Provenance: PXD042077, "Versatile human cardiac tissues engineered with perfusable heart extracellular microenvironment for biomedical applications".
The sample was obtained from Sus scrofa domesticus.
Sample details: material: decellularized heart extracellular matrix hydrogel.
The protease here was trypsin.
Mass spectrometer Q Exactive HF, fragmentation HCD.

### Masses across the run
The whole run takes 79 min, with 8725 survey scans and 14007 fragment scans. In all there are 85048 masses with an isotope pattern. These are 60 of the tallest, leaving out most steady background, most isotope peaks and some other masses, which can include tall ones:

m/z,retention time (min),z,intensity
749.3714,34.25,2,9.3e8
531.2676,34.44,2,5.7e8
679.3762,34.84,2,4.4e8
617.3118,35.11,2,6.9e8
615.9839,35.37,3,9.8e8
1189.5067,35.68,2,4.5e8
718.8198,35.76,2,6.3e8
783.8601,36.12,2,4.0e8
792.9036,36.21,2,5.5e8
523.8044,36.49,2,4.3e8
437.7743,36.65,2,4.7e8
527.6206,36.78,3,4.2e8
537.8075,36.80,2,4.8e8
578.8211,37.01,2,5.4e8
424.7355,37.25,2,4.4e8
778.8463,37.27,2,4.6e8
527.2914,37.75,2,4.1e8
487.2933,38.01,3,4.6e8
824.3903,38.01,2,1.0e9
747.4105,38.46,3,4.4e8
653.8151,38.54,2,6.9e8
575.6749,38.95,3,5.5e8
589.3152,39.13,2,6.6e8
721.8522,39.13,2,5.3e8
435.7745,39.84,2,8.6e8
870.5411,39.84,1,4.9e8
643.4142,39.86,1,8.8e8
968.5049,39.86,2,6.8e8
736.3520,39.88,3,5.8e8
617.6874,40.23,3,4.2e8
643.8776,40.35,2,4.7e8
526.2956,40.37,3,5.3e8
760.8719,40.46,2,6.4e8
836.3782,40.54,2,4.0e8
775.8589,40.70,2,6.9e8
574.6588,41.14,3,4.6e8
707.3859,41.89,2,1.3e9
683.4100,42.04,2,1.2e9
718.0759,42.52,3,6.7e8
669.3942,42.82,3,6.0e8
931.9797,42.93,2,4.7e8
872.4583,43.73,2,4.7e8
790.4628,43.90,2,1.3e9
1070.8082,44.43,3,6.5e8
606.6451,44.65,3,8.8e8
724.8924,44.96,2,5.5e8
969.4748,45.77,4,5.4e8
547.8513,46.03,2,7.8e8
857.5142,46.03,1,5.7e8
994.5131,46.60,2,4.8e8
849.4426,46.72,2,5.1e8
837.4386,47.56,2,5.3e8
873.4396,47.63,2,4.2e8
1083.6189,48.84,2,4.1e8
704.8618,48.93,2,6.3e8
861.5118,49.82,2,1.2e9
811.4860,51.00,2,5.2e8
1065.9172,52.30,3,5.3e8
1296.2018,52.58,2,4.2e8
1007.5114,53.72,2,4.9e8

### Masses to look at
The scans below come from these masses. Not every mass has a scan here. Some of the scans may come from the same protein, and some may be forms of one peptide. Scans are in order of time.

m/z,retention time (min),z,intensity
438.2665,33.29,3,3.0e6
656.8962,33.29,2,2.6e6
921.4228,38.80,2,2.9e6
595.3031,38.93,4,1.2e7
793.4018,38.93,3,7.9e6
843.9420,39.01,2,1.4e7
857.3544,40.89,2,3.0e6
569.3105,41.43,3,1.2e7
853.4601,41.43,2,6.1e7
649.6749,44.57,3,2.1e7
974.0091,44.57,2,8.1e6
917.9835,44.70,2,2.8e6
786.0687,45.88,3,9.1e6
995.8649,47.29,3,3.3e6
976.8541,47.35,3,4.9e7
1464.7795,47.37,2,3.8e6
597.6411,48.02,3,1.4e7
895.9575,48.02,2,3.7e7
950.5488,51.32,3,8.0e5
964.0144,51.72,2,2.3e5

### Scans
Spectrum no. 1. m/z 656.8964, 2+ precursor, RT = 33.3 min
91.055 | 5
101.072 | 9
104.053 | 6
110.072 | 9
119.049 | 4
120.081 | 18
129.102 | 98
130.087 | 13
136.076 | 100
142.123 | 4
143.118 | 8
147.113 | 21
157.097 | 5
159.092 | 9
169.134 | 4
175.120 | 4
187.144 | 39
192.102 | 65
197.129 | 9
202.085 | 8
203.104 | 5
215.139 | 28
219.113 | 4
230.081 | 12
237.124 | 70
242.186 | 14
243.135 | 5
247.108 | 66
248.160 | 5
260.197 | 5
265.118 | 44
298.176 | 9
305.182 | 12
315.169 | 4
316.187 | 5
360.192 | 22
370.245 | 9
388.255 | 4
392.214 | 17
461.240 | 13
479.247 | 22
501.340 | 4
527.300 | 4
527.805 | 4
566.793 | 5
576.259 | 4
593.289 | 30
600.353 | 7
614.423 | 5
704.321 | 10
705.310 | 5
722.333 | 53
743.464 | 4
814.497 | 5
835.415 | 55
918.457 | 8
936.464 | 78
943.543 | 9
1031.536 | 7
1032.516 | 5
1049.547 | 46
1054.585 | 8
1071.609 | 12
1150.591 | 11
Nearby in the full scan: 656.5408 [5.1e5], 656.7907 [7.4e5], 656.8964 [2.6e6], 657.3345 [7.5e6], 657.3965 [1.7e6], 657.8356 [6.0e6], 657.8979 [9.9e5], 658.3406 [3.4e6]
Rank 1: LKQEAELLQLK
ID confidence: fairly high
Source protein: Plectin (A0A480MMV1)
Fragment ions: 147.113 is y1 | 260.197 is y2 | 388.255 is y3 | 501.340 is y4 | 614.423 is y5 | 743.464 is y6 | 814.497 is y7 | 943.543 is y8 | 1071.609 is y9 | 600.353 is y10++ | 242.186 is b2 | 370.245 is b3 | 527.300 is b9++ | 129.102 is y1-H2O | 130.087 is y1-NH3 | 1054.585 is y9-NH3 | 101.072 is Q immonium | 527.805 is b9++ iso1
Likely also present: YTLTLENSSGTK (2+), giving 248.160 is y2 | 265.118 is b2 | 305.182 is y3 | 392.214 is y4 | 479.247 is b4 | 593.289 is y6 | 722.333 is y7 | 835.415 is b7 | 936.464 is y9 | 1049.547 is y10 | 1150.591 is y11

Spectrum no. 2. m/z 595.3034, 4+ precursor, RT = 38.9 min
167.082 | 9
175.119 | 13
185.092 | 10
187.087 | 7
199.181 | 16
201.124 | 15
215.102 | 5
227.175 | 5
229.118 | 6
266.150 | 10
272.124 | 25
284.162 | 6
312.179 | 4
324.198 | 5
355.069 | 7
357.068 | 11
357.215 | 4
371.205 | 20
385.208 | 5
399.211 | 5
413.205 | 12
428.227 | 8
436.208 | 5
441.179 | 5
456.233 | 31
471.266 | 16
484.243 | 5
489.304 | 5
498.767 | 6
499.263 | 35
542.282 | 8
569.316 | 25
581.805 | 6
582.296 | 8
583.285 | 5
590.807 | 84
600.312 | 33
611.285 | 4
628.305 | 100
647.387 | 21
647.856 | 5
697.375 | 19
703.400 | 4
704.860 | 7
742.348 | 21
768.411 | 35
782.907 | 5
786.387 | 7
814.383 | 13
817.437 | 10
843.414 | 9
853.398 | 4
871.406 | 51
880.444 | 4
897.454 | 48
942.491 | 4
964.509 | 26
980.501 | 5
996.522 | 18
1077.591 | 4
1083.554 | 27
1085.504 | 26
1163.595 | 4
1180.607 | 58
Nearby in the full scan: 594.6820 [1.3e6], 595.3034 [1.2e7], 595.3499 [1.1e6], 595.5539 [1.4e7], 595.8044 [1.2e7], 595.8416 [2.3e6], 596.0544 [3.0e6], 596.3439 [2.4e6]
Rank 1: RVDGAEWGVDLPSVEAQLGSHR
ID confidence: high
Source protein: Plectin (A0A480MMV1)
Fragment ions: 175.119 is y1 | 312.179 is y2 | 399.211 is y3 | 456.233 is y4 | 569.316 is y5 | 697.375 is y6 | 768.411 is y7 | 897.454 is y8 | 996.522 is y9 | 498.767 is y9++ | 1083.554 is y10 | 542.282 is y10++ | 1180.607 is y11 | 590.807 is y11++ | 704.860 is y13++ | 782.907 is y15++ | 371.205 is b3 | 428.227 is b4 | 499.263 is b5 | 628.305 is b6 | 814.383 is b7 | 871.406 is b8 | 436.208 is b8++ | 1085.504 is b10 | 581.805 is y11-H2O++ | 582.296 is y11-NH3++ | 853.398 is b8-H2O | 471.266 is a5 | 600.312 is a6 | 786.387 is a7 | 843.414 is a8 | 167.082 is internal PS-H2O | 185.092 is internal PS | 201.124 is internal DL-CO | 215.102 is internal VD | 229.118 is internal DL | 266.150 is internal PSV-H2O | 272.124 is internal VDG | 284.162 is internal PSV | 385.208 is internal GVDL | 413.205 is internal DLPS | 484.243 is internal PSVEA
Likely also present: LLFNDVQTLK (2+), giving 227.175 is b2 | 489.304 is y4 | 703.400 is y6 | 817.437 is y7 | 964.509 is y8 | 1077.591 is y9

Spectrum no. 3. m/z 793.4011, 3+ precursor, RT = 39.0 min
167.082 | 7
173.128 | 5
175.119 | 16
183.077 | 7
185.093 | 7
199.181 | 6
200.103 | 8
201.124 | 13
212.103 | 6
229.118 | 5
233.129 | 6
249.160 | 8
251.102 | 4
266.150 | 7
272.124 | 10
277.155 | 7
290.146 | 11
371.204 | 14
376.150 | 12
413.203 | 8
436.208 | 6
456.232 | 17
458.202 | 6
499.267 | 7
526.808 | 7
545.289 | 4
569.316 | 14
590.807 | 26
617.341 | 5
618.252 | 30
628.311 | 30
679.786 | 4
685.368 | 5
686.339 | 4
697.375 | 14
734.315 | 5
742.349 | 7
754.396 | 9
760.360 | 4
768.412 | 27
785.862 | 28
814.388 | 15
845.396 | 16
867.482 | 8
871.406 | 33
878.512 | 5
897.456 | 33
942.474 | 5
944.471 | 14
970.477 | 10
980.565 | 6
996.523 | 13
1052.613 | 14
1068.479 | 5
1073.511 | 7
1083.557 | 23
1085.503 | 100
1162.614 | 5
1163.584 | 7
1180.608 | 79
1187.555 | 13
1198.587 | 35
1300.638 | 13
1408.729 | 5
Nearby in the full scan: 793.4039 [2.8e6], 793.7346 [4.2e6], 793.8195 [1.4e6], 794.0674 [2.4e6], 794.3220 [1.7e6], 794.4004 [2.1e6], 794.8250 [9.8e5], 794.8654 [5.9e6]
Same neutral mass as scan 2, at another charge and at about the same time. Recurring here: that scan's y5, y6, y7, y8, y9, y10, y11 and y11++.
Rank 1: RVDGAEWGVDLPSVEAQLGSHR
ID confidence: high
Source protein: Plectin (A0A480MMV1)
Fragment ions: 175.119 is y1 | 456.232 is y4 | 569.316 is y5 | 697.375 is y6 | 768.412 is y7 | 897.456 is y8 | 996.523 is y9 | 1083.557 is y10 | 1180.608 is y11 | 590.807 is y11++ | 1408.729 is y13 | 754.396 is y14++ | 371.204 is b3 | 499.267 is b5 | 628.311 is b6 | 814.388 is b7 | 871.406 is b8 | 436.208 is b8++ | 970.477 is b9 | 1085.503 is b10 | 1198.587 is b11 | 1163.584 is y11-NH3 | 1068.479 is b10-NH3 | 167.082 is internal PS-H2O | 185.093 is internal PS | 200.103 is internal AQ | 201.124 is internal DL-CO | 229.118 is internal DL | 272.124 is internal VDG | 413.203 is internal DLPS | 458.202 is internal WGVD

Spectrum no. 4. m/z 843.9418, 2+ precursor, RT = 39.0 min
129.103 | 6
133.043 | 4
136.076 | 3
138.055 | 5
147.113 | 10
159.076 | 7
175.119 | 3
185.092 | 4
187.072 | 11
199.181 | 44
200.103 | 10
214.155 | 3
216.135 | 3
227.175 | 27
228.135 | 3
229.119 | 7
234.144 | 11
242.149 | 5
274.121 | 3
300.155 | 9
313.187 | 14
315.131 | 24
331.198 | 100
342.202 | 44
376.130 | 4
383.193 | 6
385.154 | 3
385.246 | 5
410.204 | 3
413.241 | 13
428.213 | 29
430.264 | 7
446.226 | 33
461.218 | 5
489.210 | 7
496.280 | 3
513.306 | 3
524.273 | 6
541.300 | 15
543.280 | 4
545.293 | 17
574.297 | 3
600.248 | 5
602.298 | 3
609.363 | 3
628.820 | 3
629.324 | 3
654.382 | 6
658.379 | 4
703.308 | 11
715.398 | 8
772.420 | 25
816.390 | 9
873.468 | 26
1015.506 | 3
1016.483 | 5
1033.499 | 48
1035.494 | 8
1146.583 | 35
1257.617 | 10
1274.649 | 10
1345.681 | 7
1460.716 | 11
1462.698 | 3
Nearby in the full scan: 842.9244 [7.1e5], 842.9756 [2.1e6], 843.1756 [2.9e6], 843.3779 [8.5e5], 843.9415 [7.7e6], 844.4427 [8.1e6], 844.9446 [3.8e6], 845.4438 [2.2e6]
Rank 1: LLDAQLC[+57.0215]TGGIVDPSK
ID confidence: high
Source protein: Plectin (A0A480MMV1)
Fragment ions: 147.113 is y1 | 234.144 is y2 | 331.198 is y3 | 446.226 is y4 | 545.293 is y5 | 658.379 is y6 | 715.398 is y7 | 772.420 is y8 | 873.468 is y9 | 1033.499 is y10 | 1146.583 is y11 | 1274.649 is y12 | 1345.681 is y13 | 1460.716 is y14 | 227.175 is b2 | 342.202 is b3 | 413.241 is b4 | 541.300 is b5 | 654.382 is b6 | 129.103 is y1-H2O | 216.135 is y2-H2O | 313.187 is y3-H2O | 428.213 is y4-H2O | 1257.617 is y12-NH3 | 628.820 is y12-H2O++ | 524.273 is b5-NH3 | 199.181 is a2 | 385.246 is a4 | 513.306 is a5 | 159.076 is internal TG | 185.092 is internal PS | 187.072 is internal DA | 200.103 is internal AQ | 214.155 is internal QL-CO | 228.135 is internal GGI | 229.119 is internal LD | 242.149 is internal QL | 274.121 is internal LC[+57.0215] | 300.155 is internal LDA | 315.131 is internal DAQ | 376.130 is internal C[+57.0215]TGG | 133.043 is C(cam) immonium | 629.324 is y12-H2O++ iso1

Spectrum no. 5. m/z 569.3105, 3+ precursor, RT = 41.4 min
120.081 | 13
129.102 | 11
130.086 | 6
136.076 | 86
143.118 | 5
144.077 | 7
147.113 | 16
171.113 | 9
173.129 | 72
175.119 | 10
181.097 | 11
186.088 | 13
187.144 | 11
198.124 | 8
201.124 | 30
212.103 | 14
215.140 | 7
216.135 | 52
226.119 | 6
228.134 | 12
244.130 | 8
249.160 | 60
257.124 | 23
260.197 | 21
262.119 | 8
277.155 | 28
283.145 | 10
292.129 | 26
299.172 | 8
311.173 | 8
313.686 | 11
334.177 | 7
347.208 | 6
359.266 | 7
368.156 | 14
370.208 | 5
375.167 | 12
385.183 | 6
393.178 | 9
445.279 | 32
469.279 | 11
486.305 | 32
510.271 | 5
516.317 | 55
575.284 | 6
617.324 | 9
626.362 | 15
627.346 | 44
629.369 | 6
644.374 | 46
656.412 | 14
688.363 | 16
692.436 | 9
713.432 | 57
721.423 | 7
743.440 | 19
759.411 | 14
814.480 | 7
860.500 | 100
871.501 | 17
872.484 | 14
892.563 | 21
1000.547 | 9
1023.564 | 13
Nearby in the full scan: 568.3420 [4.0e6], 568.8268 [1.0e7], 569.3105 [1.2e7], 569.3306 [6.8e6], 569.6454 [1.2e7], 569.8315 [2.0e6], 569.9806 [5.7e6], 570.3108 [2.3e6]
Rank 1: SIYQTLEGAVQAGQLK
ID confidence: high
Source protein: Plectin (A0A480MMV1)
Fragment ions: 147.113 is y1 | 260.197 is y2 | 445.279 is y4 | 516.317 is y5 | 644.374 is y6 | 743.440 is y7 | 814.480 is y8 | 871.501 is y9 | 1000.547 is y10 | 201.124 is b2 | 129.102 is y1-H2O | 130.086 is y1-NH3 | 627.346 is y6-NH3 | 575.284 is b5-H2O | 688.363 is b6-H2O | 173.129 is a2 | 228.134 is internal GAV | 257.124 is internal QAG | 299.172 is internal AVQ | 370.208 is internal AVQA | 375.167 is internal YQT-H2O | 385.183 is internal QAGQ | 393.178 is internal YQT | 136.076 is Y immonium
Likely also present: IYFGGLPTLR (2+), giving 175.119 is y1 | 277.155 is b2 | 486.305 is y4 | 656.412 is y6 | 713.432 is y7 | 860.500 is y8 | 1023.564 is y9

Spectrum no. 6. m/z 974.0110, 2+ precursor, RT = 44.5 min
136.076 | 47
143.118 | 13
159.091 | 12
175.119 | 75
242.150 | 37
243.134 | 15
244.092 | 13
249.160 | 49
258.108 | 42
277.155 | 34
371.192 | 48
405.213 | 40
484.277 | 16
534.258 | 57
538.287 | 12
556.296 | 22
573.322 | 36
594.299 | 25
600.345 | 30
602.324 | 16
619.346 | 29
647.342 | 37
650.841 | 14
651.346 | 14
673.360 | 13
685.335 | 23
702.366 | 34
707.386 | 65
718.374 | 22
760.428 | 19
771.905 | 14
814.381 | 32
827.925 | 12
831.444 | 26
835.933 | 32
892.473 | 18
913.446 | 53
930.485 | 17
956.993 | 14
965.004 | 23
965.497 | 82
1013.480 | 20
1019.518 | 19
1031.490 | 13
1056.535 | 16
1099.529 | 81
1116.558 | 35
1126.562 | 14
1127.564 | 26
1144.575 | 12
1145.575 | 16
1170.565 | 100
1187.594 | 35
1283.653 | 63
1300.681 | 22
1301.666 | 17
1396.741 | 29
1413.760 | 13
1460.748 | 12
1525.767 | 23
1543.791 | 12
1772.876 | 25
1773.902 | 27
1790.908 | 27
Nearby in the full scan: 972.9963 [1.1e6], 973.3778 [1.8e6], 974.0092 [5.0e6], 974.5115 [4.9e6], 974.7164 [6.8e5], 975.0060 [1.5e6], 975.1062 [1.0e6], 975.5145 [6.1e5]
Rank 1: YLQELLAWVEENQRR
ID confidence: high
Source protein: Plectin (A0A480MMV1)
Fragment ions: 175.119 is y1 | 573.322 is y4 | 702.366 is y5 | 930.485 is y7 | 1116.558 is y8 | 1187.594 is y9 | 594.299 is y9++ | 1300.681 is y10 | 650.841 is y10++ | 1413.760 is y11 | 707.386 is y11++ | 771.905 is y12++ | 835.933 is y13++ | 892.473 is y14++ | 277.155 is b2 | 405.213 is b3 | 534.258 is b4 | 647.342 is b5 | 760.428 is b6 | 1772.876 is b14 | 556.296 is y4-NH3 | 685.335 is y5-NH3 | 814.381 is y6-NH3 | 913.446 is y7-NH3 | 1099.529 is y8-NH3 | 1170.565 is y9-NH3 | 1283.653 is y10-NH3 | 1396.741 is y11-NH3 | 1525.767 is y12-NH3 | 249.160 is a2 | 619.346 is a5 | 965.004 is parent-H2O++ | 965.497 is parent-NH3++ | 242.150 is internal LQ | 243.134 is internal EL | 244.092 is internal EN | 258.108 is internal QE | 371.192 is internal LQE | 484.277 is internal LQEL | 136.076 is Y immonium | 159.091 is W immonium | 651.346 is y10++ iso1

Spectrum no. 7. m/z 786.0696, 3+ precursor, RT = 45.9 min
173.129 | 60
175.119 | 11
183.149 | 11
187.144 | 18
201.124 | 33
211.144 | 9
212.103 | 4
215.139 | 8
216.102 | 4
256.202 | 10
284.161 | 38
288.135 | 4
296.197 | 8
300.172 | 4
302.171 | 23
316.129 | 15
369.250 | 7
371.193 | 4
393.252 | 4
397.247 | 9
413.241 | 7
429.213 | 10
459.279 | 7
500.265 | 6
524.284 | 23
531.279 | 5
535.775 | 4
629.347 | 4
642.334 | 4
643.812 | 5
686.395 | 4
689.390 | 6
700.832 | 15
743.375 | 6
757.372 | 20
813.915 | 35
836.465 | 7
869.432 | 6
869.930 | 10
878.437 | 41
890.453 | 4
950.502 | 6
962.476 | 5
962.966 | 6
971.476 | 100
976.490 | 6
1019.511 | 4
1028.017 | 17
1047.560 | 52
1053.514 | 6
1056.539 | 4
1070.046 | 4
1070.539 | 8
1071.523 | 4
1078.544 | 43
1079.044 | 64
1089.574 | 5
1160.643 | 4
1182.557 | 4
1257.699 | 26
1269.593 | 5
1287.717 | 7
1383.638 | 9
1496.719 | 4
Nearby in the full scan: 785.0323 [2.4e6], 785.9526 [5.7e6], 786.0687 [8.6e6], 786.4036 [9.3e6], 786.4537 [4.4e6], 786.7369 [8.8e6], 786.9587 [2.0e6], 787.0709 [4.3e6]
Rank 1: TVTIWELINSEYFTAEQRR
ID confidence: high
Source protein: Plectin (A0A480MMV1)
Fragment ions: 175.119 is y1 | 459.279 is y3 | 1070.539 is y8 | 535.775 is y8++ | 643.812 is y10++ | 700.832 is y11++ | 757.372 is y12++ | 813.915 is y13++ | 878.437 is y14++ | 971.476 is y15++ | 1028.017 is y16++ | 1078.544 is y17++ | 201.124 is b2 | 302.171 is b3 | 642.334 is y5-NH3 | 743.375 is y6-NH3 | 890.453 is y7-NH3 | 1053.514 is y8-NH3 | 1182.557 is y9-NH3 | 1269.593 is y10-NH3 | 1383.638 is y11-NH3 | 1496.719 is y12-NH3 | 869.432 is y14-H2O++ | 869.930 is y14-NH3++ | 962.476 is y15-H2O++ | 962.966 is y15-NH3++ | 1019.511 is y16-NH3++ | 284.161 is b3-H2O | 397.247 is b4-H2O | 173.129 is a2 | 187.144 is internal TI-CO | 215.139 is internal TI | 288.135 is internal WE-CO | 300.172 is internal IW | 316.129 is internal WE | 429.213 is internal IWE | 1079.044 is y17++ iso1
Likely also present: ISLPLPNFSSLNLR (2+), giving 689.390 is y6 | 836.465 is y7 | 950.502 is y8 | 1047.560 is y9 | 1160.643 is y10 | 1257.699 is y11

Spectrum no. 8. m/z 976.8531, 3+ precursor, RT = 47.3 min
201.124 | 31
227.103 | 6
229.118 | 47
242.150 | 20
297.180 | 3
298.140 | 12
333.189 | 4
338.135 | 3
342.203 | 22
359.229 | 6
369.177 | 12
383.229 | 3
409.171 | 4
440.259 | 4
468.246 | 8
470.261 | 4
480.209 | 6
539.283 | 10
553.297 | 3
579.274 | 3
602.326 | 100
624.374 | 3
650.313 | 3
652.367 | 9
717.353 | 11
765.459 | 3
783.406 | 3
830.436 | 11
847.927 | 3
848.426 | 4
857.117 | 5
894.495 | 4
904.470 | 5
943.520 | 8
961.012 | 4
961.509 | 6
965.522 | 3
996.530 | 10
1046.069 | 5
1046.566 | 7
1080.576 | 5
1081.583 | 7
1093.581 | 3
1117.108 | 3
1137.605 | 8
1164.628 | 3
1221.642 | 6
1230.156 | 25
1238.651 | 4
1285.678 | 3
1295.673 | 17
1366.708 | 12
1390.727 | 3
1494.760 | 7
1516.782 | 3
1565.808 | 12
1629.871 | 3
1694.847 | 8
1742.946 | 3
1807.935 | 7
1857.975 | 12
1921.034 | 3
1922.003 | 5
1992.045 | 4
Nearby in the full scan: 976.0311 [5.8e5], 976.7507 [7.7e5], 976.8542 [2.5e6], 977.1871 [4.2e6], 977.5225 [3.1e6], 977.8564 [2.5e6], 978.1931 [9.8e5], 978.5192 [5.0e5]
Rank 1: DLLQPEAAVALLEAQAGTGHIIDPATSAR
ID confidence: high
Source protein: Plectin (A0A480MMV1)
Fragment ions: 333.189 is y3 | 602.326 is y6 | 717.353 is y7 | 830.436 is y8 | 943.520 is y9 | 1080.576 is y10 | 1137.605 is y11 | 1238.651 is y12 | 1295.673 is y13 | 1366.708 is y14 | 1494.760 is y15 | 1565.808 is y16 | 783.406 is y16++ | 1694.847 is y17 | 847.927 is y17++ | 1807.935 is y18 | 904.470 is y18++ | 961.012 is y19++ | 1992.045 is y20 | 996.530 is y20++ | 1046.069 is y21++ | 1081.583 is y22++ | 1117.108 is y23++ | 1230.156 is y25++ | 229.118 is b2 | 342.203 is b3 | 470.261 is b4 | 201.124 is a2 | 227.103 is internal PE | 242.150 is internal LQ | 298.140 is internal PEA | 369.177 is internal PEAA | 468.246 is internal LQPE | 539.283 is internal PEAAVA | 848.426 is y17++ iso1 | 961.509 is y19++ iso1 | 1046.566 is y21++ iso1

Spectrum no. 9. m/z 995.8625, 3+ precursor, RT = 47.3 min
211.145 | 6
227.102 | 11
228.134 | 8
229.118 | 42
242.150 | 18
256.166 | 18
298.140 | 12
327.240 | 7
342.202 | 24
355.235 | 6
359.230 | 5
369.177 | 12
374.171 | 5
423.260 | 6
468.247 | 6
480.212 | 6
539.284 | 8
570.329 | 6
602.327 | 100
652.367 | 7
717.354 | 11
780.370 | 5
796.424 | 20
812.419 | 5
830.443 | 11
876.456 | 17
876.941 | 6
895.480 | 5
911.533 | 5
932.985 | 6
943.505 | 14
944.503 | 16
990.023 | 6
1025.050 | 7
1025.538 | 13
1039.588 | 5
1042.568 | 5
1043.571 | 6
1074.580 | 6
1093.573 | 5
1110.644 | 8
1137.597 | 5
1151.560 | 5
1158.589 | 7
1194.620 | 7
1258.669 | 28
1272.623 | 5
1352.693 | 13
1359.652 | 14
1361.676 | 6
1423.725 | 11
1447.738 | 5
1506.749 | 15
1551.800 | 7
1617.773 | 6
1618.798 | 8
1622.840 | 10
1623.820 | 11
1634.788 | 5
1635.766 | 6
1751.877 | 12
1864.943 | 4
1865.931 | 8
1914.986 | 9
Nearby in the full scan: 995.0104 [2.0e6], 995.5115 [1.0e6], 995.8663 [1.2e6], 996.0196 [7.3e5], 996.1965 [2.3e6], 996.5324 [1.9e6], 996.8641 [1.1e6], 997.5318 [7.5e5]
Compared with scan 8, this peptide measures about 57.03 Da heavier. Shared peaks include that scan's b2, b3, y6, y7, y8 and y9. Moved by the same mass: scan 8's y10 to 1137.597, y11 to 1194.620, y13 to 1352.693, y14 to 1423.725, y15 to 1551.800.
Rank 1: DLLQPEAAVALLEAQAGTGH[+57.0215]IIDPATSAR
ID confidence: fairly high
Source protein: Plectin (A0A480MMV1)
Fragment ions: 602.327 is y6 | 717.354 is y7 | 830.443 is y8 | 943.505 is y9 | 1137.597 is y10 | 1194.620 is y11 | 1352.693 is y13 | 1423.725 is y14 | 1551.800 is y15 | 1622.840 is y16 | 1751.877 is y17 | 1864.943 is y18 | 932.985 is y18++ | 1025.050 is y20++ | 1074.580 is y21++ | 1258.669 is y25++ | 229.118 is b2 | 342.202 is b3 | 812.419 is y8-H2O | 227.102 is internal PE | 242.150 is internal LQ | 298.140 is internal PEA | 355.235 is internal LLQ | 369.177 is internal PEAA | 468.247 is internal LQPE | 539.284 is internal PEAAVA | 944.503 is y9 iso1 | 1865.931 is y18 iso1

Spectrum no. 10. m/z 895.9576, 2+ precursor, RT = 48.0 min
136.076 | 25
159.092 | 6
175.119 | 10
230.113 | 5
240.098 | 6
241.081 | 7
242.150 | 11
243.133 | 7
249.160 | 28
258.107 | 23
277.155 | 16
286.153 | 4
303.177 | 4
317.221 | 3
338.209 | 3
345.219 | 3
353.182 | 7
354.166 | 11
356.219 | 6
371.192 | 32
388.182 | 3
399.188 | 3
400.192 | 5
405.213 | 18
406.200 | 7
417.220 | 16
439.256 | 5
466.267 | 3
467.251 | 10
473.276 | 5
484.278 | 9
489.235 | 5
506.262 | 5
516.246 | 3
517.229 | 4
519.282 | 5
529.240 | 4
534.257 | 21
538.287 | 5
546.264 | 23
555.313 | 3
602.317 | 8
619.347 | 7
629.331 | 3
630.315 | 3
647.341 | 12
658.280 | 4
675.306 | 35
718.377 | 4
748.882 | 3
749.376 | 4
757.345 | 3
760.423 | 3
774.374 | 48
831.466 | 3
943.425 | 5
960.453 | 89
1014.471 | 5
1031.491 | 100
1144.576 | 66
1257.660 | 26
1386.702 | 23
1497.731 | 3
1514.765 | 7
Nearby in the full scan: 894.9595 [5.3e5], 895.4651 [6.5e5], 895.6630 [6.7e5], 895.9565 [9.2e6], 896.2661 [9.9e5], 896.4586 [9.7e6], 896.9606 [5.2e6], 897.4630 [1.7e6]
Relative to scan 6, this peptide measures about 156.11 Da lighter. Recurring here: scan 6's b2, b3, b4, b5, b6 and y1. Moved by the same mass: scan 6's y4 to 417.220 (y3 here), y5 to 546.264 (y4 here), y7 to 774.374 (y6 here), y8 to 960.453 (y7 here), y9 to 1031.491 (y8 here).
Rank 1: YLQELLAWVEENQR
ID confidence: high
Source protein: Plectin (A0A480MMV1)
Fragment ions: 175.119 is y1 | 303.177 is y2 | 417.220 is y3 | 546.264 is y4 | 675.306 is y5 | 774.374 is y6 | 960.453 is y7 | 1031.491 is y8 | 516.246 is y8++ | 1144.576 is y9 | 1257.660 is y10 | 629.331 is y10++ | 1386.702 is y11 | 1514.765 is y12 | 277.155 is b2 | 405.213 is b3 | 534.257 is b4 | 647.341 is b5 | 760.423 is b6 | 831.466 is b7 | 286.153 is y2-NH3 | 400.192 is y3-NH3 | 529.240 is y4-NH3 | 658.280 is y5-NH3 | 757.345 is y6-NH3 | 943.425 is y7-NH3 | 1014.471 is y8-NH3 | 1497.731 is y12-NH3 | 748.882 is y12-H2O++ | 749.376 is y12-NH3++ | 517.229 is b4-NH3 | 630.315 is b5-NH3 | 249.160 is a2 | 506.262 is a4 | 619.347 is a5 | 230.113 is internal QE-CO | 240.098 is internal QE-H2O | 242.150 is internal LQ | 243.133 is internal EL | 258.107 is internal QE | 338.209 is internal ELL-H2O | 353.182 is internal LQE-H2O | 356.219 is internal ELL | 371.192 is internal LQE | 484.278 is internal LQEL | 136.076 is Y immonium | 159.092 is W immonium

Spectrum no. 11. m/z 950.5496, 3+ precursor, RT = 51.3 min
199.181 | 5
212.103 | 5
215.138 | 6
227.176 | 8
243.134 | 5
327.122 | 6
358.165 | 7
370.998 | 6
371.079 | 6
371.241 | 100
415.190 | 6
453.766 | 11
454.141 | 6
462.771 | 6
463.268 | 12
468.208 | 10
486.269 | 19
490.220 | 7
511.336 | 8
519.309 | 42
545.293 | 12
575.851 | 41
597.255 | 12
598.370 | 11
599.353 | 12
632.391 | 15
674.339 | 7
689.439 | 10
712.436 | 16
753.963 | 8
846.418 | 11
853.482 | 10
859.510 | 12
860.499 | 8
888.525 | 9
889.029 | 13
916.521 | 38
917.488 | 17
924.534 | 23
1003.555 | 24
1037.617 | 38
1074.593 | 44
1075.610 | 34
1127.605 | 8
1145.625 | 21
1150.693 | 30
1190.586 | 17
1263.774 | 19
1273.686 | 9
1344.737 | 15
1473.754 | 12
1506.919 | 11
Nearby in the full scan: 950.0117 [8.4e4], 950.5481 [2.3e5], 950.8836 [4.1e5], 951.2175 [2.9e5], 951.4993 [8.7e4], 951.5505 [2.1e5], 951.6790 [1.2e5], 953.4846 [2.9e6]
Rank 1: RQLLSPGTALILLEAQAASGFLLDPVR
ID confidence: high
Source protein: Plectin (A0A480MMV1)
Fragment ions: 371.241 is y3 | 486.269 is y4 | 599.353 is y5 | 712.436 is y6 | 859.510 is y7 | 916.521 is y8 | 1003.555 is y9 | 1074.593 is y10 | 1145.625 is y11 | 1273.686 is y12 | 1344.737 is y13 | 1473.754 is y14 | 511.336 is b4 | 598.370 is b5 | 853.482 is b8 | 924.534 is b9 | 462.771 is b9++ | 1037.617 is b10 | 519.309 is b10++ | 1150.693 is b11 | 575.851 is b11++ | 1263.774 is b12 | 632.391 is b12++ | 888.525 is b17++ | 1127.605 is y11-H2O | 453.766 is b9-H2O++ | 199.181 is internal LL-CO | 215.138 is internal LE-CO | 227.176 is internal LL | 243.134 is internal LE | 889.029 is b17++ iso1

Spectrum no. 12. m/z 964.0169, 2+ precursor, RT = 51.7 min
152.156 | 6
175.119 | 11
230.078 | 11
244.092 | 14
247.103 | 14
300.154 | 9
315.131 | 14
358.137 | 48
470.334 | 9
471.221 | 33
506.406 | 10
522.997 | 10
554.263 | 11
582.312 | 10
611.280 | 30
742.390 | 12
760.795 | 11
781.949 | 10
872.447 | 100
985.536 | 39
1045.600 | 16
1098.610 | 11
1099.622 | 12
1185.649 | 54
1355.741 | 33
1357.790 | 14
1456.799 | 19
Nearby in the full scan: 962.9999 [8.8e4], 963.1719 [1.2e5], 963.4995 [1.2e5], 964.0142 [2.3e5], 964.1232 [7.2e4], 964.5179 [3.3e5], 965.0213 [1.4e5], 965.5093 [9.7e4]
Rank 1: [+43.0058]-ADQLTGLSLLPLSEEAAR
ID confidence: fairly high
Source protein: Plectin (A0A480MMV1)
Fragment ions: 175.119 is y1 | 872.447 is y8 | 985.536 is y9 | 1098.610 is y10 | 1185.649 is y11 | 1456.799 is y14 | 230.078 is b2 | 358.137 is b3 | 471.221 is b4 | 554.263 is b5-H2O | 611.280 is b6-H2O | 244.092 is internal DQ | 1099.622 is y10 iso1

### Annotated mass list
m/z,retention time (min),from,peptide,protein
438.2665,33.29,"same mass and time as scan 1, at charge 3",LKQEAELLQLK,Plectin (A0A480MMV1)
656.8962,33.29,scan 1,LKQEAELLQLK,Plectin (A0A480MMV1)
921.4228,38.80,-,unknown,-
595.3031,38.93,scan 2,RVDGAEWGVDLPSVEAQLGSHR,Plectin (A0A480MMV1)
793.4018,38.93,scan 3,RVDGAEWGVDLPSVEAQLGSHR,Plectin (A0A480MMV1)
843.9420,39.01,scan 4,LLDAQLC[+57.0215]TGGIVDPSK,Plectin (A0A480MMV1)
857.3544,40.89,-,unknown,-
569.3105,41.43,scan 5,SIYQTLEGAVQAGQLK,Plectin (A0A480MMV1)
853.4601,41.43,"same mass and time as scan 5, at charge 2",SIYQTLEGAVQAGQLK,Plectin (A0A480MMV1)
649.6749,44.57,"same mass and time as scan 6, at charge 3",YLQELLAWVEENQRR,Plectin (A0A480MMV1)
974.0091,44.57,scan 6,YLQELLAWVEENQRR,Plectin (A0A480MMV1)
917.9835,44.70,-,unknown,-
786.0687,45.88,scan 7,TVTIWELINSEYFTAEQRR,Plectin (A0A480MMV1)
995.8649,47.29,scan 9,DLLQPEAAVALLEAQAGTGH[+57.0215]IIDPATSAR,Plectin (A0A480MMV1)
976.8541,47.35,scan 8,DLLQPEAAVALLEAQAGTGHIIDPATSAR,Plectin (A0A480MMV1)
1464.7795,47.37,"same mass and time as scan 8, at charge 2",DLLQPEAAVALLEAQAGTGHIIDPATSAR,Plectin (A0A480MMV1)
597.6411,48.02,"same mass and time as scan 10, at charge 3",YLQELLAWVEENQR,Plectin (A0A480MMV1)
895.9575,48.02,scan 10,YLQELLAWVEENQR,Plectin (A0A480MMV1)
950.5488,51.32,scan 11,RQLLSPGTALILLEAQAASGFLLDPVR,Plectin (A0A480MMV1)
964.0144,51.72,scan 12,[+43.0058]-ADQLTGLSLLPLSEEAAR,Plectin (A0A480MMV1)

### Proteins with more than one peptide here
- Scans 1, 2, 3, 4, 5, 6, 7, 8, 9, 10, 11 and 12: 10 peptides of Plectin (A0A480MMV1). These scans cover residues 368-383, 535-570, 2473-2483, 2729-2755, 2932-2950, 3058-3086, 3144-3159 and 3212-3229 of its 4558 residues.